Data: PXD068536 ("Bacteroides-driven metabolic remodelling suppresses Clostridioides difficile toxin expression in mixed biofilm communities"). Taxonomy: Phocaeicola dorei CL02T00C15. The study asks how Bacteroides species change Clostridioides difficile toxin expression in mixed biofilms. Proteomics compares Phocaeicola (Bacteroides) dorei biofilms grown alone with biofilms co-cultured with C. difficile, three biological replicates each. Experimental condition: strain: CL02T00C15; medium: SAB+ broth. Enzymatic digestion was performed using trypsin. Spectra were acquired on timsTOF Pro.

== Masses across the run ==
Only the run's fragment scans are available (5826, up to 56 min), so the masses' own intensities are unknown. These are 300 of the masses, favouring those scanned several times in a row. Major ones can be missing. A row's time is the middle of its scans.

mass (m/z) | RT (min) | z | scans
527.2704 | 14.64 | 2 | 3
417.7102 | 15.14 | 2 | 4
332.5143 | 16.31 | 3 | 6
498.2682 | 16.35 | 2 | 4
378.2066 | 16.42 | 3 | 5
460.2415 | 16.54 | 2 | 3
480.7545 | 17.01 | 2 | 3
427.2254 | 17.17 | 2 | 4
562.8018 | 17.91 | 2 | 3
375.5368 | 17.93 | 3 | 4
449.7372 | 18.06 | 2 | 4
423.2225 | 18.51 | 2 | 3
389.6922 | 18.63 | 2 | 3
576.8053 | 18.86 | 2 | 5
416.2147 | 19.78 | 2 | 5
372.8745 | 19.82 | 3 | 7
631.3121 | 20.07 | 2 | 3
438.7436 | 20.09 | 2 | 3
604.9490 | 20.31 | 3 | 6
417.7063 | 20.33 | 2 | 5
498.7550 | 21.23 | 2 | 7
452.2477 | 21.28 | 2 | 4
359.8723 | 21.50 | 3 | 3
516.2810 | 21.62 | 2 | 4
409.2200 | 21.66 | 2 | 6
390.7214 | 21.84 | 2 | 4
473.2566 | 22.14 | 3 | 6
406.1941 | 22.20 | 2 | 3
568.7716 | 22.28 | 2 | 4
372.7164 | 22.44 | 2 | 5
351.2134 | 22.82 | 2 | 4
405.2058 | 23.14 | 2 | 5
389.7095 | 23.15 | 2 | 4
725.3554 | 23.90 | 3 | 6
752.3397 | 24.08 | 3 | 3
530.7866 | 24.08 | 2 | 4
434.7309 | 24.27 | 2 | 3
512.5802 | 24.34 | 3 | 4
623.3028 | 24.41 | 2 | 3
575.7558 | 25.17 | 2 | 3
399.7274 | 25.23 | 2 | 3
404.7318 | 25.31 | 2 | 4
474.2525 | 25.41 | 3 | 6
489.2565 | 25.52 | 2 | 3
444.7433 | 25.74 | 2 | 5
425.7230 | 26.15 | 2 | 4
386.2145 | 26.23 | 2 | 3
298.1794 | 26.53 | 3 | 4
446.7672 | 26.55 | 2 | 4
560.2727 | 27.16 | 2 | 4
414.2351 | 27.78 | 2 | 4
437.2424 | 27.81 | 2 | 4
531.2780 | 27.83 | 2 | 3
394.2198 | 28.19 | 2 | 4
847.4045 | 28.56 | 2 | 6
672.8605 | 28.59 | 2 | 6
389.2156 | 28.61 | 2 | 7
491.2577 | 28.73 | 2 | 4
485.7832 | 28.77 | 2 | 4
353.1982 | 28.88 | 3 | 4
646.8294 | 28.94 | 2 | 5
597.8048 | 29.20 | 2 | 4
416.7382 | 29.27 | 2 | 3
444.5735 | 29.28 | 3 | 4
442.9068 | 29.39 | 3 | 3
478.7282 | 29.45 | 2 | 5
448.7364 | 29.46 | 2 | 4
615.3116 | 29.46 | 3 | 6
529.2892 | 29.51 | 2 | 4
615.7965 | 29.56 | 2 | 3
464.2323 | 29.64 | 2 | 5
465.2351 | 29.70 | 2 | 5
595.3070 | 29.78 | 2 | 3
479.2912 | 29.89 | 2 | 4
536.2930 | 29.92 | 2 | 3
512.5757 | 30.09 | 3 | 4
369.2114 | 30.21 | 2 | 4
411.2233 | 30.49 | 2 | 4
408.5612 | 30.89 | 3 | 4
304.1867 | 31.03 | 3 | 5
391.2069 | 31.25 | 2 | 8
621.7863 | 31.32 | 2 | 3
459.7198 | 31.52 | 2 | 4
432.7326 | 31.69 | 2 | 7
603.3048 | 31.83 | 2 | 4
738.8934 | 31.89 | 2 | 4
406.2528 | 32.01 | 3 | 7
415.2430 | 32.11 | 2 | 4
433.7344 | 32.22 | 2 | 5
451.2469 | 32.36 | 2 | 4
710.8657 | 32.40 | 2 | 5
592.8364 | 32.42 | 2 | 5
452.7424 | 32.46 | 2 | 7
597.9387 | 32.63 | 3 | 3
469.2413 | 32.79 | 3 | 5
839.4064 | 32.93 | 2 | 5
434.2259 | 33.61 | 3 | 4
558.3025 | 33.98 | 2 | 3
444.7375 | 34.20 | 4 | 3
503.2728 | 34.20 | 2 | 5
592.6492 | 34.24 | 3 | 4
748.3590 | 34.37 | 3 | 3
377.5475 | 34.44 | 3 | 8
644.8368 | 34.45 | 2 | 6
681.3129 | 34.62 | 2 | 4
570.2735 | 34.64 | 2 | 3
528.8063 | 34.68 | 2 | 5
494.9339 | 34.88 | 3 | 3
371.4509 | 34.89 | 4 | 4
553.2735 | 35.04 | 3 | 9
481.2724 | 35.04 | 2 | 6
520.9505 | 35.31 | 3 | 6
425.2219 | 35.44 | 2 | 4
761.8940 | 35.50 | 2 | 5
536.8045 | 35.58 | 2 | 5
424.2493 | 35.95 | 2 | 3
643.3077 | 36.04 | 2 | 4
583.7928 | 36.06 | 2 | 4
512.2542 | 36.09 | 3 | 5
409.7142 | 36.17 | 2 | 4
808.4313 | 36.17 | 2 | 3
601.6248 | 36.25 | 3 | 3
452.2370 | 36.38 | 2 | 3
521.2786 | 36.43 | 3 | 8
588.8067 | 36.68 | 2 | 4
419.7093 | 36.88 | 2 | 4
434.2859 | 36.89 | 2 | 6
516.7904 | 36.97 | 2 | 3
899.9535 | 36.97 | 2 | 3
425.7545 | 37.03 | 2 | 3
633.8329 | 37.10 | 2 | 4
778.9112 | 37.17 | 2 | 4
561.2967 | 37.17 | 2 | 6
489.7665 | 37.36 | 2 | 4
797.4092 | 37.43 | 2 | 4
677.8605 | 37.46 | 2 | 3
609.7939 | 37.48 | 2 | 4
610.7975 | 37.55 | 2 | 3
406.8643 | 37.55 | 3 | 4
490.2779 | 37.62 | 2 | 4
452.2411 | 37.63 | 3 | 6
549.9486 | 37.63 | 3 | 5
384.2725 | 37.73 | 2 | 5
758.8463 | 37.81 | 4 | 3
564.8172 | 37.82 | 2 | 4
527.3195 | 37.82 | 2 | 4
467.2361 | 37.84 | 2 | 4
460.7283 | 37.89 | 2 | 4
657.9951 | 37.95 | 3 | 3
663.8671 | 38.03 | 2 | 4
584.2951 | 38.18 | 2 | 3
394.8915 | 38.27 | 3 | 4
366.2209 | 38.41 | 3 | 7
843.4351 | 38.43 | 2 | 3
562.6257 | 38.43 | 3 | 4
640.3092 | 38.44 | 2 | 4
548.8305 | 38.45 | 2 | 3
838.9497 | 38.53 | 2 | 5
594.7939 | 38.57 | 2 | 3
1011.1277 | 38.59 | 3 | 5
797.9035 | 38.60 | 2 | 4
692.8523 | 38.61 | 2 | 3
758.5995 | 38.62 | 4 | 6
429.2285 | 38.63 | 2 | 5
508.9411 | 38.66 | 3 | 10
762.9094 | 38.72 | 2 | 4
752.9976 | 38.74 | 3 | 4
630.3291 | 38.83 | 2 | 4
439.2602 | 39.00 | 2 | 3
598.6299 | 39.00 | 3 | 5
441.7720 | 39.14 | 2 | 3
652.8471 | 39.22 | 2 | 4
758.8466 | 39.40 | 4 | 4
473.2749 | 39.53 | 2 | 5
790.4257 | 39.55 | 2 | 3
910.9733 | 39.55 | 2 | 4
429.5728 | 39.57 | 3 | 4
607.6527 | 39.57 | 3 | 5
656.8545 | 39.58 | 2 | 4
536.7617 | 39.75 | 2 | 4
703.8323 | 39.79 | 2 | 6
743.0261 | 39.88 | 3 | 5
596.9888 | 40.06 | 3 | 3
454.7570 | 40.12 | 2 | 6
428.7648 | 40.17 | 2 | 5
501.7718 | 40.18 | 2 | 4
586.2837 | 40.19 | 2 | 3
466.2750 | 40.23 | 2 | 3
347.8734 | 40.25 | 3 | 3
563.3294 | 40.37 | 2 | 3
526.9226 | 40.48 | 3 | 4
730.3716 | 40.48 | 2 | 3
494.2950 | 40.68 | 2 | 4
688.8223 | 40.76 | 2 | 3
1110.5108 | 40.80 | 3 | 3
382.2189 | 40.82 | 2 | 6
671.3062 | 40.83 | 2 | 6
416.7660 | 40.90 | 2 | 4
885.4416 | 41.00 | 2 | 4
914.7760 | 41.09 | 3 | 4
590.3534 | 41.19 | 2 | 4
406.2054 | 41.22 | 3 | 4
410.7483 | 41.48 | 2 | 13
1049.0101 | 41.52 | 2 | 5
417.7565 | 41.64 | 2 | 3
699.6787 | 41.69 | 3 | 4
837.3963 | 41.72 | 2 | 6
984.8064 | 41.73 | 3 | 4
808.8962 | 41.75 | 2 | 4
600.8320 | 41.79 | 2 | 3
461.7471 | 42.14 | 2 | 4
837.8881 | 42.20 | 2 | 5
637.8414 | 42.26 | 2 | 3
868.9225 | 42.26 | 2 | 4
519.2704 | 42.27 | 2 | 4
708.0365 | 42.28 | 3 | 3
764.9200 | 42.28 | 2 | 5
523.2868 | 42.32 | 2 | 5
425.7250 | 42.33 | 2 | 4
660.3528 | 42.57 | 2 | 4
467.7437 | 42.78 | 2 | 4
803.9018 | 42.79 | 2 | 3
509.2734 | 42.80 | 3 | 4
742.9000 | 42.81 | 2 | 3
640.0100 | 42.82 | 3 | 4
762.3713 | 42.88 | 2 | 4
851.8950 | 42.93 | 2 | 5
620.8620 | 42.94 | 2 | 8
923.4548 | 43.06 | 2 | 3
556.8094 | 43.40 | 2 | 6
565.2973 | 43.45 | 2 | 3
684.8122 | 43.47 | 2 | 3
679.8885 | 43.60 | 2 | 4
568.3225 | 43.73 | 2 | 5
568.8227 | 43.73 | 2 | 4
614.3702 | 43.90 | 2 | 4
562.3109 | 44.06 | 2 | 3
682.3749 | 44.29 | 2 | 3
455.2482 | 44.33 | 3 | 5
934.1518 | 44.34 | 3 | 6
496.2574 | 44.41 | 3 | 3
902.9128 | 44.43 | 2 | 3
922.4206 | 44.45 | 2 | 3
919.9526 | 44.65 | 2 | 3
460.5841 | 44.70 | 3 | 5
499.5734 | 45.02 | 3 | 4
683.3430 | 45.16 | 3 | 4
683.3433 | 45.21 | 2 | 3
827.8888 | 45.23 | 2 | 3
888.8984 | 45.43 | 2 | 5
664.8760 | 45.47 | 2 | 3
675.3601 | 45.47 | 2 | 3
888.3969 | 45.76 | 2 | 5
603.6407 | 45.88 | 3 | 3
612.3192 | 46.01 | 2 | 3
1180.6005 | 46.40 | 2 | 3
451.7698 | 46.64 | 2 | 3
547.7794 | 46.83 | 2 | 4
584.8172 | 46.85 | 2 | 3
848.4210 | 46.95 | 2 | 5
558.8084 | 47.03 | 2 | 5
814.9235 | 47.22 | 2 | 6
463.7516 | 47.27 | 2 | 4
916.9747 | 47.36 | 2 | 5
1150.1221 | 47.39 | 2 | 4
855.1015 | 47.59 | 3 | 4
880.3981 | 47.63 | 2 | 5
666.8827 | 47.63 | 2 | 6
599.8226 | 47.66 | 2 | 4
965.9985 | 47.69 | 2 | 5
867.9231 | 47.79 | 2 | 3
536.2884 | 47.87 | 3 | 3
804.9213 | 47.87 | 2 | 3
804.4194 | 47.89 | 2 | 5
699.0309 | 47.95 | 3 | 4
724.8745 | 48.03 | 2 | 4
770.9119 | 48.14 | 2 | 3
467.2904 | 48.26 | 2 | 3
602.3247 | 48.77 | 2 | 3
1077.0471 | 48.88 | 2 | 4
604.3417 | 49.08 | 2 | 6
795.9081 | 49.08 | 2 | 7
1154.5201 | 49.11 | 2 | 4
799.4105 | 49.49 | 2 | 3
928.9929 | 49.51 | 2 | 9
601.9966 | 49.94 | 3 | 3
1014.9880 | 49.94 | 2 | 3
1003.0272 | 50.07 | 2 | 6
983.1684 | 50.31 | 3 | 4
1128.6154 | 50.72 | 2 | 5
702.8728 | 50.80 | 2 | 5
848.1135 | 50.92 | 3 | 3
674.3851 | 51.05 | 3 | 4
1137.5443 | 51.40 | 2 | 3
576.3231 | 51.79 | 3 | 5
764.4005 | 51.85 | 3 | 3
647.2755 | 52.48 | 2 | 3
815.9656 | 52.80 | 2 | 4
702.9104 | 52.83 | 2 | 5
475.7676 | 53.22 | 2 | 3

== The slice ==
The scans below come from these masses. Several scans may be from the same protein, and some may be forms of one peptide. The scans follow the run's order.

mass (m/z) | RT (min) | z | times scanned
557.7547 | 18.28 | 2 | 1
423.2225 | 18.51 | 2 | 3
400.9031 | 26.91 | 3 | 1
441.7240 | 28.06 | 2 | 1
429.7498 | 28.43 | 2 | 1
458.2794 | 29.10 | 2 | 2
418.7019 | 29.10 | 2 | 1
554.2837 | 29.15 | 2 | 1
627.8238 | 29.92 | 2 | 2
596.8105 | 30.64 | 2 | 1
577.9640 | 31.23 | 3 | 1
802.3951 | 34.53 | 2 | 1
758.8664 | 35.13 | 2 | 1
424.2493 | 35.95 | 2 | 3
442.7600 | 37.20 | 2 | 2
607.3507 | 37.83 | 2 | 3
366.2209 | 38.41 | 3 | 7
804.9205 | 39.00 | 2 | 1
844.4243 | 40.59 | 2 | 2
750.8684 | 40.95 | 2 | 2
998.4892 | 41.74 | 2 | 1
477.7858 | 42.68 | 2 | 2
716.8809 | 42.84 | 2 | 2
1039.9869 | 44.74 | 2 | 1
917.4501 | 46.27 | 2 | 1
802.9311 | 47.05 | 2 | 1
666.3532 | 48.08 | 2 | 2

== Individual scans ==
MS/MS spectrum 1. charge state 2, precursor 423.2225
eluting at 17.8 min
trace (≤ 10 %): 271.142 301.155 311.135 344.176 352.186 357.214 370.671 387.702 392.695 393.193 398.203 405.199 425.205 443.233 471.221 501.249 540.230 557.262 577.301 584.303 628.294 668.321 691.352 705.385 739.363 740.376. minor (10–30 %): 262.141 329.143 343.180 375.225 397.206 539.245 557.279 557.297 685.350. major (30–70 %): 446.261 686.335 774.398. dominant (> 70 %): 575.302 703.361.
Match: AAQEALDK (prob. 0.99)
From: DUF4251 domain-containing protein (FSA04_00540, A0A5C6LI84)
Fragment matches: 262.141 y2, 271.142 b3, 343.180 y6-H2O 2+, 352.186 y6 2+, 357.214 y3-H2O, 375.225 y3, 387.702 y7 2+, 446.261 y4, 471.221 b5, 557.297 y5-H2O, 575.302 y5, 584.303 b6, 685.350 y6-H2O, 686.335 y6-NH3, 703.361 y6, 774.398 y7

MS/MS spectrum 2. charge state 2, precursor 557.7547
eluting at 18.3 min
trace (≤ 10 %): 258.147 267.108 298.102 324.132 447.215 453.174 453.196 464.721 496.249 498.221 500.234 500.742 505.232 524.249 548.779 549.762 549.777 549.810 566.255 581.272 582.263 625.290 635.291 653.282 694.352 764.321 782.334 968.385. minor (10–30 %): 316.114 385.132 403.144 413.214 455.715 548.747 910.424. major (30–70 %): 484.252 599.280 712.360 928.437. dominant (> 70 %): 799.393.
Match: DAESLDAHEK (prob. 0.99)
From: Antibiotic biosynthesis monooxygenase (FSA04_07825, A0A5C6KWI9)
Fragment matches: 258.147 y2-H2O, 267.108 internal HE, 298.102 b3-H2O, 316.114 b3, 324.132 internal DAH, 385.132 b4-H2O, 403.144 b4, 413.214 y3, 453.174 internal DAHE, 455.715 y8-H2O 2+, 464.721 y8 2+, 484.252 y4, 498.221 b5-H2O, 500.234 y9 2+, 548.747 prec-H2O 2+, 581.272 y5-H2O, 599.280 y5, 694.352 y6-H2O, 712.360 y6, 799.393 y7, 910.424 y8-H2O, 928.437 y8, 968.385 b9

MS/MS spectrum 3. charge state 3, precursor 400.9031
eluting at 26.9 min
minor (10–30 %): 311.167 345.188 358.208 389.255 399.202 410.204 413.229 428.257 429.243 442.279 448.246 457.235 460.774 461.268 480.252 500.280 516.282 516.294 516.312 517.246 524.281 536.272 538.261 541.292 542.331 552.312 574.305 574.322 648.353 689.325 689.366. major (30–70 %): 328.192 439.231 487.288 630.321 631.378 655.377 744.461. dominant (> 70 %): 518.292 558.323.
Match: QVTQLLENKK (prob. 0.99)
From: adenosylhomocysteine nucleosidase (DWW04_09715, A0A0K2HGX9)
Fragment matches: 311.167 b3-H2O, 389.255 y3, 429.243 a4, 439.231 b4-H2O, 457.235 b4, 487.288 y8 2+, 500.280 y4-H2O, 518.292 y4, 552.312 b5-H2O, 631.378 y5, 744.461 y6

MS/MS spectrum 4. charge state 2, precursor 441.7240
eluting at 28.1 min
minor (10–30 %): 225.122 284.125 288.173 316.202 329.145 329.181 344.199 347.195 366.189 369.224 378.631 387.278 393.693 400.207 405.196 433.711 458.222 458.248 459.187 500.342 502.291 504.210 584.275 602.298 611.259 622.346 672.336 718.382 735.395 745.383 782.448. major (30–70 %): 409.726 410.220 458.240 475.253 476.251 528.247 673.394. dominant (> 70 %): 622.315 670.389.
Match: M(+15.99)LFQEAK (prob. 0.98)
From: DUF4251 domain-containing protein (FSA04_00540, A0A5C6LI84)
Fragment matches: 329.145 internal QEA, 329.181 y3-H2O, 344.199 b3-CH4SO, 347.195 y3, 409.726 prec-CH4SO 2+, 458.222 y4-NH3, 475.253 y4, 622.315 y5, 672.336 b6-CH4SO, 718.382 y6-NH3, 735.395 y6

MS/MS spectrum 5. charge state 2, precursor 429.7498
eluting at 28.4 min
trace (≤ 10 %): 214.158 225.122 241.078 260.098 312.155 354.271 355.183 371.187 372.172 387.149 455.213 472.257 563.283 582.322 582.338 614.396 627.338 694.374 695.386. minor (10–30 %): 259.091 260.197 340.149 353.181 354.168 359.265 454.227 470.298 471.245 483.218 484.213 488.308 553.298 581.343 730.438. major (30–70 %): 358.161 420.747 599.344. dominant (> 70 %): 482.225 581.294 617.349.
Match: QIEEVIK (prob. 0.99)
From: Uncharacterized protein (FSA04_01995, A0A1Y4PU29)
Fragment matches: 214.158 a2, 225.122 b2-NH3, 259.091 internal EE, 260.197 y2, 340.149 internal EEV-H2O, 353.181 b3-H2O, 354.168 b3-NH3, 358.161 internal EEV, 359.265 y3, 371.187 b3, 420.747 prec-H2O 2+, 470.298 y4-H2O, 471.245 internal IEEV, 482.225 b4-H2O, 488.308 y4, 581.294 b5-H2O, 599.344 y5-H2O, 617.349 y5, 694.374 b6-H2O, 730.438 y6

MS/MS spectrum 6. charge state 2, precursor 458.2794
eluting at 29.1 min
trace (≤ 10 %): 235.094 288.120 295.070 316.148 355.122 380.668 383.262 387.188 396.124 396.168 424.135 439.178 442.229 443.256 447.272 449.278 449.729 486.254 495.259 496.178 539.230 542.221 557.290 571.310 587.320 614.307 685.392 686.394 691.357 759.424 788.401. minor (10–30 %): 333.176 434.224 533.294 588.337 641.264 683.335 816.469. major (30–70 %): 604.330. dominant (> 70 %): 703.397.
Match: VIVAVTDAK (prob. 0.99)
From: Glucose-6-phosphate isomerase (pgi, A0AA37KKW3)
Fragment matches: 288.120 internal TDA, 316.148 y3-NH3, 333.176 y3, 383.262 b4, 387.188 internal AVTD, 434.224 y4, 449.278 prec-H2O 2+, 533.294 y5, 604.330 y6, 685.392 y7-H2O, 703.397 y7

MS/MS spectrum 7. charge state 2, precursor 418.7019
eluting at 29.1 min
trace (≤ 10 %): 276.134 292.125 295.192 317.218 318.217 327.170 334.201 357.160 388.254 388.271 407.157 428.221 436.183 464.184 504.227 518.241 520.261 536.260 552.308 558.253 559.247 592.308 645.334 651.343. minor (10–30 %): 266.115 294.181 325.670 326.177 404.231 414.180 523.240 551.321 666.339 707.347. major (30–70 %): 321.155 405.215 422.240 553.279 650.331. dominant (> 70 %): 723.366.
Match: EGPMQFK (prob. 0.99)
From: Uncharacterized protein (FSA04_01995, A0A1Y4PU29)
Fragment matches: 266.115 b3-H2O, 276.134 internal QF, 294.181 y2, 325.670 y5 2+, 357.160 internal PMQ, 404.231 y3-H2O, 405.215 y3-NH3, 414.180 internal GPMQ, 422.240 y3, 504.227 internal PMQF, 553.279 y4, 650.331 y5, 707.347 y6

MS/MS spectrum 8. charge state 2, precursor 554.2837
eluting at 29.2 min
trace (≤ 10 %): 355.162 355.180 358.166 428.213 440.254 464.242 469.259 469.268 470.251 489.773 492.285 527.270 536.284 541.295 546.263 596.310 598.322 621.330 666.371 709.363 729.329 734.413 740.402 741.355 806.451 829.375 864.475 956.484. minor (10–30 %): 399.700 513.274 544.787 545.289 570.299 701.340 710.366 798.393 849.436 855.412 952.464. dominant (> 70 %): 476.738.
Match: none found

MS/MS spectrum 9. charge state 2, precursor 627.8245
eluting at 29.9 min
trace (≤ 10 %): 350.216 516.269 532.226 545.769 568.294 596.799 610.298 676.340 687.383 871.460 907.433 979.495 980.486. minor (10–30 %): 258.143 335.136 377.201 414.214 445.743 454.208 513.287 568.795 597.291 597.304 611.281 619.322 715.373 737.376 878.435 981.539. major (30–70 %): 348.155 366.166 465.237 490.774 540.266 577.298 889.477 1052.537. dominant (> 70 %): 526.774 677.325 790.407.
Match: TTYVLHYTEK (prob. 0.99)
From: DUF5034 domain-containing protein (DWW04_05280, A0A412ZIW3)
Fragment matches: 258.143 y2-H2O, 348.155 b3-H2O, 350.216 internal VLH, 366.166 b3, 377.201 y3, 414.214 internal LHY, 465.237 b4, 526.774 y8 2+, 540.266 y4, 545.769 b9-H2O 2+, 568.294 y9-H2O 2+, 577.298 y9 2+, 677.325 y5, 687.383 a6, 715.373 b6, 790.407 y6, 871.460 y7-H2O, 878.435 b7, 889.477 y7, 979.495 b8, 1052.537 y8

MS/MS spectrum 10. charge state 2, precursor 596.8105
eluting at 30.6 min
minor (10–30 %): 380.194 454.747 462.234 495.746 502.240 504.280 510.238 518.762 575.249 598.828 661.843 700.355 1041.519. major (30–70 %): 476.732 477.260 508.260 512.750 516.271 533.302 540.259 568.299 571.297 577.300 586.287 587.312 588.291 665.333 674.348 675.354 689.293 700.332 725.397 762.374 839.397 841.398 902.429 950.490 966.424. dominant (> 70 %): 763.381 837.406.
Match: EILYSAPTNGK (prob. 0.99)
From: Uncharacterized protein (FSA04_01995, A0A1Y4PU29)
Fragment matches: 516.271 y5, 587.312 y6, 674.348 y7, 837.406 y8, 950.490 y9

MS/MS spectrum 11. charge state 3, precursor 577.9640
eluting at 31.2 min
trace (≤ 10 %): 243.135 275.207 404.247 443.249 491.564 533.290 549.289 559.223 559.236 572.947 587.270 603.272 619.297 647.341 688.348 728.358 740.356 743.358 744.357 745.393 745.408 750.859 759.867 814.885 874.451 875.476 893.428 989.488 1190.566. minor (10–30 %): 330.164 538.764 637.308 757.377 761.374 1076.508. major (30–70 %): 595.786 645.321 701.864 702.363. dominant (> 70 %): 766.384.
Match: SIEIVNSDINNEEKK (prob. 0.99)
From: DUF5034 domain-containing protein (DWW04_05280, A0A412ZIW3)
Fragment matches: 243.135 internal IE, 275.207 y2, 330.164 b3, 404.247 y3, 443.249 b4, 533.290 y4, 538.764 y9 2+, 587.270 y10-NH3 2+, 595.786 y10 2+, 645.321 y11 2+, 647.341 y5, 701.864 y12 2+, 702.363 y12 2+ M+1, 743.358 y6-H2O, 744.357 y6-NH3, 757.377 y13-H2O 2+, 761.374 y6, 766.384 y13 2+, 874.451 y7, 989.488 y8, 1076.508 y9, 1190.566 y10

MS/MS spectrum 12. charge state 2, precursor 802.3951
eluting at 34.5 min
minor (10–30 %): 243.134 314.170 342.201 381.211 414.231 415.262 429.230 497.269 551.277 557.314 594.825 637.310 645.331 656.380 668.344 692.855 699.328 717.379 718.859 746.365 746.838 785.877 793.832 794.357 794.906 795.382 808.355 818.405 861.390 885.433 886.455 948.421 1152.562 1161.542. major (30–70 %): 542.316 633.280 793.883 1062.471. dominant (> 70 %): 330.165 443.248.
Compared with scan 11, the neutral mass is about 128.09 Da lighter. Shared peaks include that scan's b3 and b4. Moved by the same mass: that scan's y6 to 633.280 (y5 here), y7 to 746.365 (y6 here), y8 to 861.390 (y7 here), y9 to 948.421 (y8 here), y10 to 1062.471 (y9 here).
Match: SIEIVNSDINNEEK (prob. 0.99)
From: DUF5034 domain-containing protein (DWW04_05280, A0A412ZIW3)
Fragment matches: 243.134 internal IE, 330.165 b3, 342.201 internal EIV, 414.231 internal IVNS, 443.248 b4, 542.316 b5, 633.280 y5, 746.365 y6, 793.883 prec-NH3 2+, 861.390 y7, 948.421 y8, 1062.471 y9, 1161.542 y10

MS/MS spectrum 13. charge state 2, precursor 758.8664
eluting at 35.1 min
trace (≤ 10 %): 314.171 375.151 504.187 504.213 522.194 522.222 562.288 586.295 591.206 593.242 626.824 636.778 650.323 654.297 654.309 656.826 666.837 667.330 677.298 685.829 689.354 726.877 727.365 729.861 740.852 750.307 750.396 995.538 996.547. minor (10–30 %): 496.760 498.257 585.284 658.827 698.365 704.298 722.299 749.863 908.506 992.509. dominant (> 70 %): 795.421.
Match: AESSM(+15.99)SLPLSYTSK (prob. 0.99)
From: DUF5034 domain-containing protein (DWW04_05280, A0A412ZIW3)
Fragment matches: 375.151 b4, 498.257 y4, 522.194 b5, 562.288 internal PLSYT, 585.284 y5, 591.206 b6-H2O, 626.824 y12-CH4SO 2+, 658.827 y12 2+, 698.365 y6, 704.298 b7-H2O, 722.299 b7, 749.863 prec-H2O 2+, 795.421 y7, 908.506 y8, 995.538 y9, 996.547 y9 M+1

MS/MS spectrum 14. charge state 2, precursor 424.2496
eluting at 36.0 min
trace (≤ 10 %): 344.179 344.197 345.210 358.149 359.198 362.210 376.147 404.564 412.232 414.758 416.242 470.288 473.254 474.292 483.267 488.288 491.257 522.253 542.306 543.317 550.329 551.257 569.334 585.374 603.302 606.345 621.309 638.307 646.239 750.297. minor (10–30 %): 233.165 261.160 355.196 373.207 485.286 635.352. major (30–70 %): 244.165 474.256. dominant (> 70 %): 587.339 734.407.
Match: LFITEPK (prob. 0.99)
From: Uncharacterized protein (FSA04_01995, A0A1Y4PU29)
Fragment matches: 233.165 a2, 244.165 y2, 261.160 b2, 344.179 internal ITE, 355.196 y3-H2O, 359.198 y6-NH3 2+, 373.207 y3, 474.256 y4, 569.334 y5-H2O, 587.339 y5, 734.407 y6

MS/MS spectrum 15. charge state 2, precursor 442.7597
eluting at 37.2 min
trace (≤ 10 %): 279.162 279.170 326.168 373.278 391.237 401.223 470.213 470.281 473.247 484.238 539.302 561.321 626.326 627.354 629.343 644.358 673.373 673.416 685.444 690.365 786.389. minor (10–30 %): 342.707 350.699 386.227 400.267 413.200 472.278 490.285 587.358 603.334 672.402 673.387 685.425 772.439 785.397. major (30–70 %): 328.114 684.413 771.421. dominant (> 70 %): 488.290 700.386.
Match: IAPDDLIK (prob. 0.95)
From: Cys-tRNA(Pro)/Cys-tRNA(Cys) deacylase (ybaK, A0AAX2R3B8)
Fragment matches: 328.114 internal PDD, 350.699 y6 2+, 373.278 y3, 603.334 y5, 700.386 y6, 771.421 y7

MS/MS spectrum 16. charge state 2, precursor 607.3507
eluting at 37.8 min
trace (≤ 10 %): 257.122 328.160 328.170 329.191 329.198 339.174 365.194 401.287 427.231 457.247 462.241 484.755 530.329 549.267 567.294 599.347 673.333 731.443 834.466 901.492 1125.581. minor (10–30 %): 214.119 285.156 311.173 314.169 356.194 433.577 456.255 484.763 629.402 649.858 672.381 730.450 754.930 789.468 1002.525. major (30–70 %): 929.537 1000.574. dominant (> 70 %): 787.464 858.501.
Match: VNAAAGTVELIR (prob. 0.99)
From: adenosylhomocysteine nucleosidase (DWW04_09715, A0A0K2HGX9)
Fragment matches: 214.119 b2, 257.122 internal NAA, 285.156 b3, 328.160 internal NAAA, 356.194 b4, 401.287 y3, 427.231 b5, 530.329 y4, 567.294 b7-H2O, 629.402 y5, 730.450 y6, 787.464 y7, 858.501 y8, 929.537 y9, 1000.574 y10

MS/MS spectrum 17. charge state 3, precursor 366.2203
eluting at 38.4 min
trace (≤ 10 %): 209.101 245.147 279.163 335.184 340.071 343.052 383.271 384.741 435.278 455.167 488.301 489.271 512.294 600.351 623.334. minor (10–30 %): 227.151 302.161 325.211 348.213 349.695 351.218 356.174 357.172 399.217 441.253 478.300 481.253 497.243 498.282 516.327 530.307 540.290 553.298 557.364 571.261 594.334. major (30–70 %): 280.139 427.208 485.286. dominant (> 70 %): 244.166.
Match: AAHFITLVPK (prob. 0.90)
From: Antibiotic biosynthesis monooxygenase (FSA04_07825, A0A5C6KWI9)
Fragment matches: 244.166 y2, 280.139 b3, 427.208 b4, 512.294 a5, 540.290 b5, 557.364 y5, 623.334 b6-H2O

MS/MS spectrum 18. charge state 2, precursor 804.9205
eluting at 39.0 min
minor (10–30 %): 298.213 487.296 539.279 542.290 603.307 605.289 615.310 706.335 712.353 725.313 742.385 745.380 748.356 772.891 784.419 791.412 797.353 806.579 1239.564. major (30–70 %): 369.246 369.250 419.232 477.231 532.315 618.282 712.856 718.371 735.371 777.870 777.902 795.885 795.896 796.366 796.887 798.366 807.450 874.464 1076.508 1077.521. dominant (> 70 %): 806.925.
Match: not identified
Seems to contain ions of: LAIAYSDGVIQNSEK, charge 2, m/z 804.42; its peaks: 298.213 b3, 369.250 b4, 477.231 y4, 532.315 b5, 605.289 y5, 718.371 y6, 874.464 y8

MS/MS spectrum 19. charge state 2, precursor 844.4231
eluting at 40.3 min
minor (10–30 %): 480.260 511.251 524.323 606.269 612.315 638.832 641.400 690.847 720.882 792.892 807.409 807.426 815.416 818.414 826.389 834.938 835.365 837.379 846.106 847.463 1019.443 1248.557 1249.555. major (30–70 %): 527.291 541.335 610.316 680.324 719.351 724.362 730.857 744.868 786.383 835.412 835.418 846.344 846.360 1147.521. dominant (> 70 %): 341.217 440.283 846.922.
Match: NILVTGAN(+0.98)GQLGNEMR (prob. 0.70) / something unlisted (prob. 0.30)
From: dTDP-4-dehydrorhamnose reductase (rfbD, A0A076IS79), if the peptide is right
Fragment matches: 341.217 b3, 440.283 b4, 541.335 b5, 606.269 y5, 719.351 y6, 730.857 y14 2+, 835.418 prec-H2O 2+, 1019.443 y9, 1147.521 y11, 1248.557 y12, 1249.555 y12 M+1

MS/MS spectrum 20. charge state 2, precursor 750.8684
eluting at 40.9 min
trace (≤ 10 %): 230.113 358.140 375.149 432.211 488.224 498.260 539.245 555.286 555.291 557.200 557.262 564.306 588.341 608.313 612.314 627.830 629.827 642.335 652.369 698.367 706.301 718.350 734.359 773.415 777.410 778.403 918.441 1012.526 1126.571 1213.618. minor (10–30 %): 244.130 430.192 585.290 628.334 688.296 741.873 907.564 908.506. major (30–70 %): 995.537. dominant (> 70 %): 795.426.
Against scan 13, this peptide measures about 16.00 Da lighter. Recurring here: scan 13's b4, y4, y5, y6, y7, y8 and y9. Moved by the same mass: that scan's b7 to 706.301.
Match: AESSMSLPLSYTSK (prob. 0.99)
From: DUF5034 domain-containing protein (DWW04_05280, A0A412ZIW3)
Fragment matches: 375.149 b4, 498.260 y4, 555.286 y10-NH3 2+, 585.290 y5, 688.296 b7-H2O, 698.367 y6, 706.301 b7, 741.873 prec-H2O 2+, 777.410 y7-H2O, 778.403 y7-NH3, 795.426 y7, 908.506 y8, 995.537 y9, 1126.571 y10, 1213.618 y11

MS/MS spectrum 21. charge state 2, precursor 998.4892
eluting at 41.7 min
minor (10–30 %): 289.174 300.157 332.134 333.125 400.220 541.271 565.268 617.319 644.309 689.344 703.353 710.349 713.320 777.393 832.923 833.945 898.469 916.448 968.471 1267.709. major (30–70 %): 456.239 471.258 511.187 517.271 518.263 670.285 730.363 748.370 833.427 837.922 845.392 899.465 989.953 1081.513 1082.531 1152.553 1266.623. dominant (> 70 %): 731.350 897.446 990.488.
Match: MAELGTQLAHVDGGVPNMR (prob. 0.90)
From: Glucose-6-phosphate isomerase (pgi, A0AA37KKW3)
Fragment matches: 400.220 internal LGTQ, 541.271 y10 2+, 713.320 b7-H2O, 730.363 y7, 731.350 b7, 832.923 y16 2+, 833.427 y16 2+ M+1, 845.392 y8, 897.446 y17 2+, 1081.513 y10, 1152.553 y11, 1266.623 b12

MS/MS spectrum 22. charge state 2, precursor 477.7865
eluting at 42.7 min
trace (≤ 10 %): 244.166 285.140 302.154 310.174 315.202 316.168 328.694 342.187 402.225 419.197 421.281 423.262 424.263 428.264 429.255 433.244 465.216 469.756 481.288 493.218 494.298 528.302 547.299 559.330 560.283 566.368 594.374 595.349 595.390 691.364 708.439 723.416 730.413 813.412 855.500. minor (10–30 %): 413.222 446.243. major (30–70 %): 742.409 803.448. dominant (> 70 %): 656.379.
Match: VIFTAIYK (prob. 0.99)
From: dTDP-4-dehydrorhamnose reductase (rfbD, A0A076IS79)
Fragment matches: 310.174 y2, 423.262 y3, 494.298 y4, 595.349 y5, 742.409 y6, 855.500 y7

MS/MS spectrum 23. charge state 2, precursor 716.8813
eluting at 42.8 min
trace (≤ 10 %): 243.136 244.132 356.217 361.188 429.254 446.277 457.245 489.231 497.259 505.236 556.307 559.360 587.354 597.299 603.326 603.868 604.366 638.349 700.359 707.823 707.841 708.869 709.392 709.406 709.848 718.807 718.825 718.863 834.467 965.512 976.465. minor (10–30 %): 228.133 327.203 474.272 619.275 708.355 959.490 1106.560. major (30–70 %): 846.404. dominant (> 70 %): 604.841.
Match: LNVFIQVNESNR (prob. 0.99)
From: Antibiotic biosynthesis monooxygenase (FSA04_07825, A0A5C6KWI9)
Fragment matches: 228.133 b2, 327.203 b3, 361.188 internal NVF, 446.277 a4, 457.245 b4-NH3, 474.272 b4, 505.236 y4, 559.360 a5, 587.354 b5, 619.275 y5, 846.404 y7, 959.490 y8, 1106.560 y9

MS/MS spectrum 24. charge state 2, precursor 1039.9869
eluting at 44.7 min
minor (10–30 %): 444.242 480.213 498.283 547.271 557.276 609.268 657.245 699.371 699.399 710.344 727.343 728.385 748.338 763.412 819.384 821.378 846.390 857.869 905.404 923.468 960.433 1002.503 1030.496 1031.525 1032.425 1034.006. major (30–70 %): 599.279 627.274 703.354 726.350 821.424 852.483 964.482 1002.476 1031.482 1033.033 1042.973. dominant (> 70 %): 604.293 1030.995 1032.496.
Match: YGTSAFVSSNTNFVGLDGDK (prob. 0.90)
From: DUF4251 domain-containing protein (FSA04_00540, A0A5C6LI84)
Fragment matches: 480.213 b5, 547.271 y5, 599.279 a6, 604.293 y6, 609.268 b6-H2O, 627.274 b6, 703.354 y7, 726.350 b7, 964.482 y9, 1030.995 prec-H2O 2+, 1031.482 prec-NH3 2+

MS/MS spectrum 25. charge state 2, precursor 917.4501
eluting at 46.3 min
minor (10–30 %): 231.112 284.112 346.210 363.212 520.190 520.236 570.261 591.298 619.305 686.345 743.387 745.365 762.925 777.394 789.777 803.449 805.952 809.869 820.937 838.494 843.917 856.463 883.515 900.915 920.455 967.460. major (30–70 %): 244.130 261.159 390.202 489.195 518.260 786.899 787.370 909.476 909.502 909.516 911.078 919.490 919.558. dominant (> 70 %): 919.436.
Match: FLEQTTFTSQEDFIK (prob. 0.90)
From: AMP-binding protein (RVH45_06615, A0AAE4LRK8)
Fragment matches: 261.159 b2, 390.202 b3, 518.260 b4, 619.305 b5, 787.370 y13 2+, 843.917 y14 2+, 967.460 y8

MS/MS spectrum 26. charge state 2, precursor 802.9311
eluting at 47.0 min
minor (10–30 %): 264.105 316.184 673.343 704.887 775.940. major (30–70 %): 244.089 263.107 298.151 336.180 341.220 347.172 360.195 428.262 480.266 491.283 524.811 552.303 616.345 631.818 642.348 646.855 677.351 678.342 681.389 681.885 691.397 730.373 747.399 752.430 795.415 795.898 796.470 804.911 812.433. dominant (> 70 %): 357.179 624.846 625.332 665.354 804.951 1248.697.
Match: NELPFTLIADTDKK (prob. 0.90)
From: thioredoxin-dependent peroxiredoxin (FSA04_10165, A0A5C6K2A3)
Fragment matches: 244.089 b2, 357.179 b3, 491.283 y4, 624.846 y11 2+, 677.351 y6, 681.389 y12 2+, 681.885 y12 2+ M+1, 1248.697 y11

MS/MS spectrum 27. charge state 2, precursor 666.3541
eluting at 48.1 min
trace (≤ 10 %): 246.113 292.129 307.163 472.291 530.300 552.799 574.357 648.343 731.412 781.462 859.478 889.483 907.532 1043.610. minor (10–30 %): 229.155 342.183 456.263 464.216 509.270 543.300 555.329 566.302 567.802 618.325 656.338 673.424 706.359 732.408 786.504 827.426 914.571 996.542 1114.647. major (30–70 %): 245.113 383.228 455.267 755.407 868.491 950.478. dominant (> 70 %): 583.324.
Match: ATYQIVFFNTK (prob. 0.99)
From: Uncharacterized protein (FSA04_01995, A0A1Y4PU29)
Fragment matches: 464.216 b4, 509.270 y4, 656.338 y5, 755.407 y6, 868.491 y7, 996.542 y8
Another precursor seems to contribute: AFAEQLVNLTVK, charge 2, m/z 666.88; its peaks: 574.357 y5, 673.424 y6, 786.504 y7, 1043.610 y9, 1114.647 y10

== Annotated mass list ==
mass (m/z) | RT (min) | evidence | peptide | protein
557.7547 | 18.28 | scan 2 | DAESLDAHEK | Antibiotic biosynthesis monooxygenase (A0A5C6KWI9)
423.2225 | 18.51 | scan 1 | AAQEALDK | DUF4251 domain-containing protein (A0A5C6LI84)
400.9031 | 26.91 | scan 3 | QVTQLLENKK | adenosylhomocysteine nucleosidase (A0A0K2HGX9)
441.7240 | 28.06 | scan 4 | M(+15.99)LFQEAK | DUF4251 domain-containing protein (A0A5C6LI84)
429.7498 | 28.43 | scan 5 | QIEEVIK | Uncharacterized protein (A0A1Y4PU29)
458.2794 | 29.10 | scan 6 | VIVAVTDAK | pgi
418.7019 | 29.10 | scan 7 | EGPMQFK | Uncharacterized protein (A0A1Y4PU29)
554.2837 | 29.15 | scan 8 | no label | -
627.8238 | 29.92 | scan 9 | TTYVLHYTEK | DUF5034 domain-containing protein (A0A412ZIW3)
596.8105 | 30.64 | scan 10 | EILYSAPTNGK | Uncharacterized protein (A0A1Y4PU29)
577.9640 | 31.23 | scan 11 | SIEIVNSDINNEEKK | DUF5034 domain-containing protein (A0A412ZIW3)
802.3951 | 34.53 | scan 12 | SIEIVNSDINNEEK | DUF5034 domain-containing protein (A0A412ZIW3)
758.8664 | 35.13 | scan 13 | AESSM(+15.99)SLPLSYTSK | DUF5034 domain-containing protein (A0A412ZIW3)
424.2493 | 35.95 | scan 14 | LFITEPK | Uncharacterized protein (A0A1Y4PU29)
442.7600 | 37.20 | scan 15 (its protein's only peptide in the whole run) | IAPDDLIK | ybaK (rests on one peptide)
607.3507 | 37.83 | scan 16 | VNAAAGTVELIR | adenosylhomocysteine nucleosidase (A0A0K2HGX9)
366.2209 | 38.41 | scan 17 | AAHFITLVPK | Antibiotic biosynthesis monooxygenase (A0A5C6KWI9)
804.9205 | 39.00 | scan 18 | no label | -
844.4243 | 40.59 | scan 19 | NILVTGAN(+0.98)GQLGNEMR (uncertain) | rfbD, if the peptide is right
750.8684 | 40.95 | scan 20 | AESSMSLPLSYTSK | DUF5034 domain-containing protein (A0A412ZIW3)
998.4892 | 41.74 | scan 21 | MAELGTQLAHVDGGVPNMR | pgi
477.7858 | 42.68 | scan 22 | VIFTAIYK | rfbD
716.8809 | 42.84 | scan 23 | LNVFIQVNESNR | Antibiotic biosynthesis monooxygenase (A0A5C6KWI9)
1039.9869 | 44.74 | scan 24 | YGTSAFVSSNTNFVGLDGDK | DUF4251 domain-containing protein (A0A5C6LI84)
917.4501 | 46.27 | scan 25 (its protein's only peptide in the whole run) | FLEQTTFTSQEDFIK | AMP-binding protein (A0AAE4LRK8) (rests on one peptide)
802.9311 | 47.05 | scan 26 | NELPFTLIADTDKK | thioredoxin-dependent peroxiredoxin (A0A5C6K2A3)
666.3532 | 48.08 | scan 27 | ATYQIVFFNTK | Uncharacterized protein (A0A1Y4PU29)

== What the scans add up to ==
- Scans 1, 4 and 24: 3 peptides of DUF4251 domain-containing protein (FSA04_00540, A0A5C6LI84). These scans cover residues 35-49 and 68-87 of its 185 residues.
- Scans 2, 17 and 23: 3 peptides of Antibiotic biosynthesis monooxygenase (FSA04_07825, A0A5C6KWI9). These scans cover residues 4-15 and 58-77 of its 91 residues.
- Scans 3 and 16: 2 peptides of adenosylhomocysteine nucleosidase (DWW04_09715, A0A0K2HGX9). These scans cover residues 15-24 and 53-64 of its 231 residues.
- Scans 5, 7, 10, 14 and 27: 5 peptides of Uncharacterized protein (FSA04_01995, A0A1Y4PU29). These scans cover residues 47-53, 62-68, 113-119, 146-156 and 159-169 of its 191 residues.
- Scans 6 and 21: 2 peptides of Glucose-6-phosphate isomerase (pgi, A0AA37KKW3). These scans cover residues 172-180 and 363-381 of its 447 residues.
- Scans 9, 11, 12, 13 and 20: 4 peptides of DUF5034 domain-containing protein (DWW04_05280, A0A412ZIW3). These scans cover residues 93-116 and 156-170 of its 182 residues.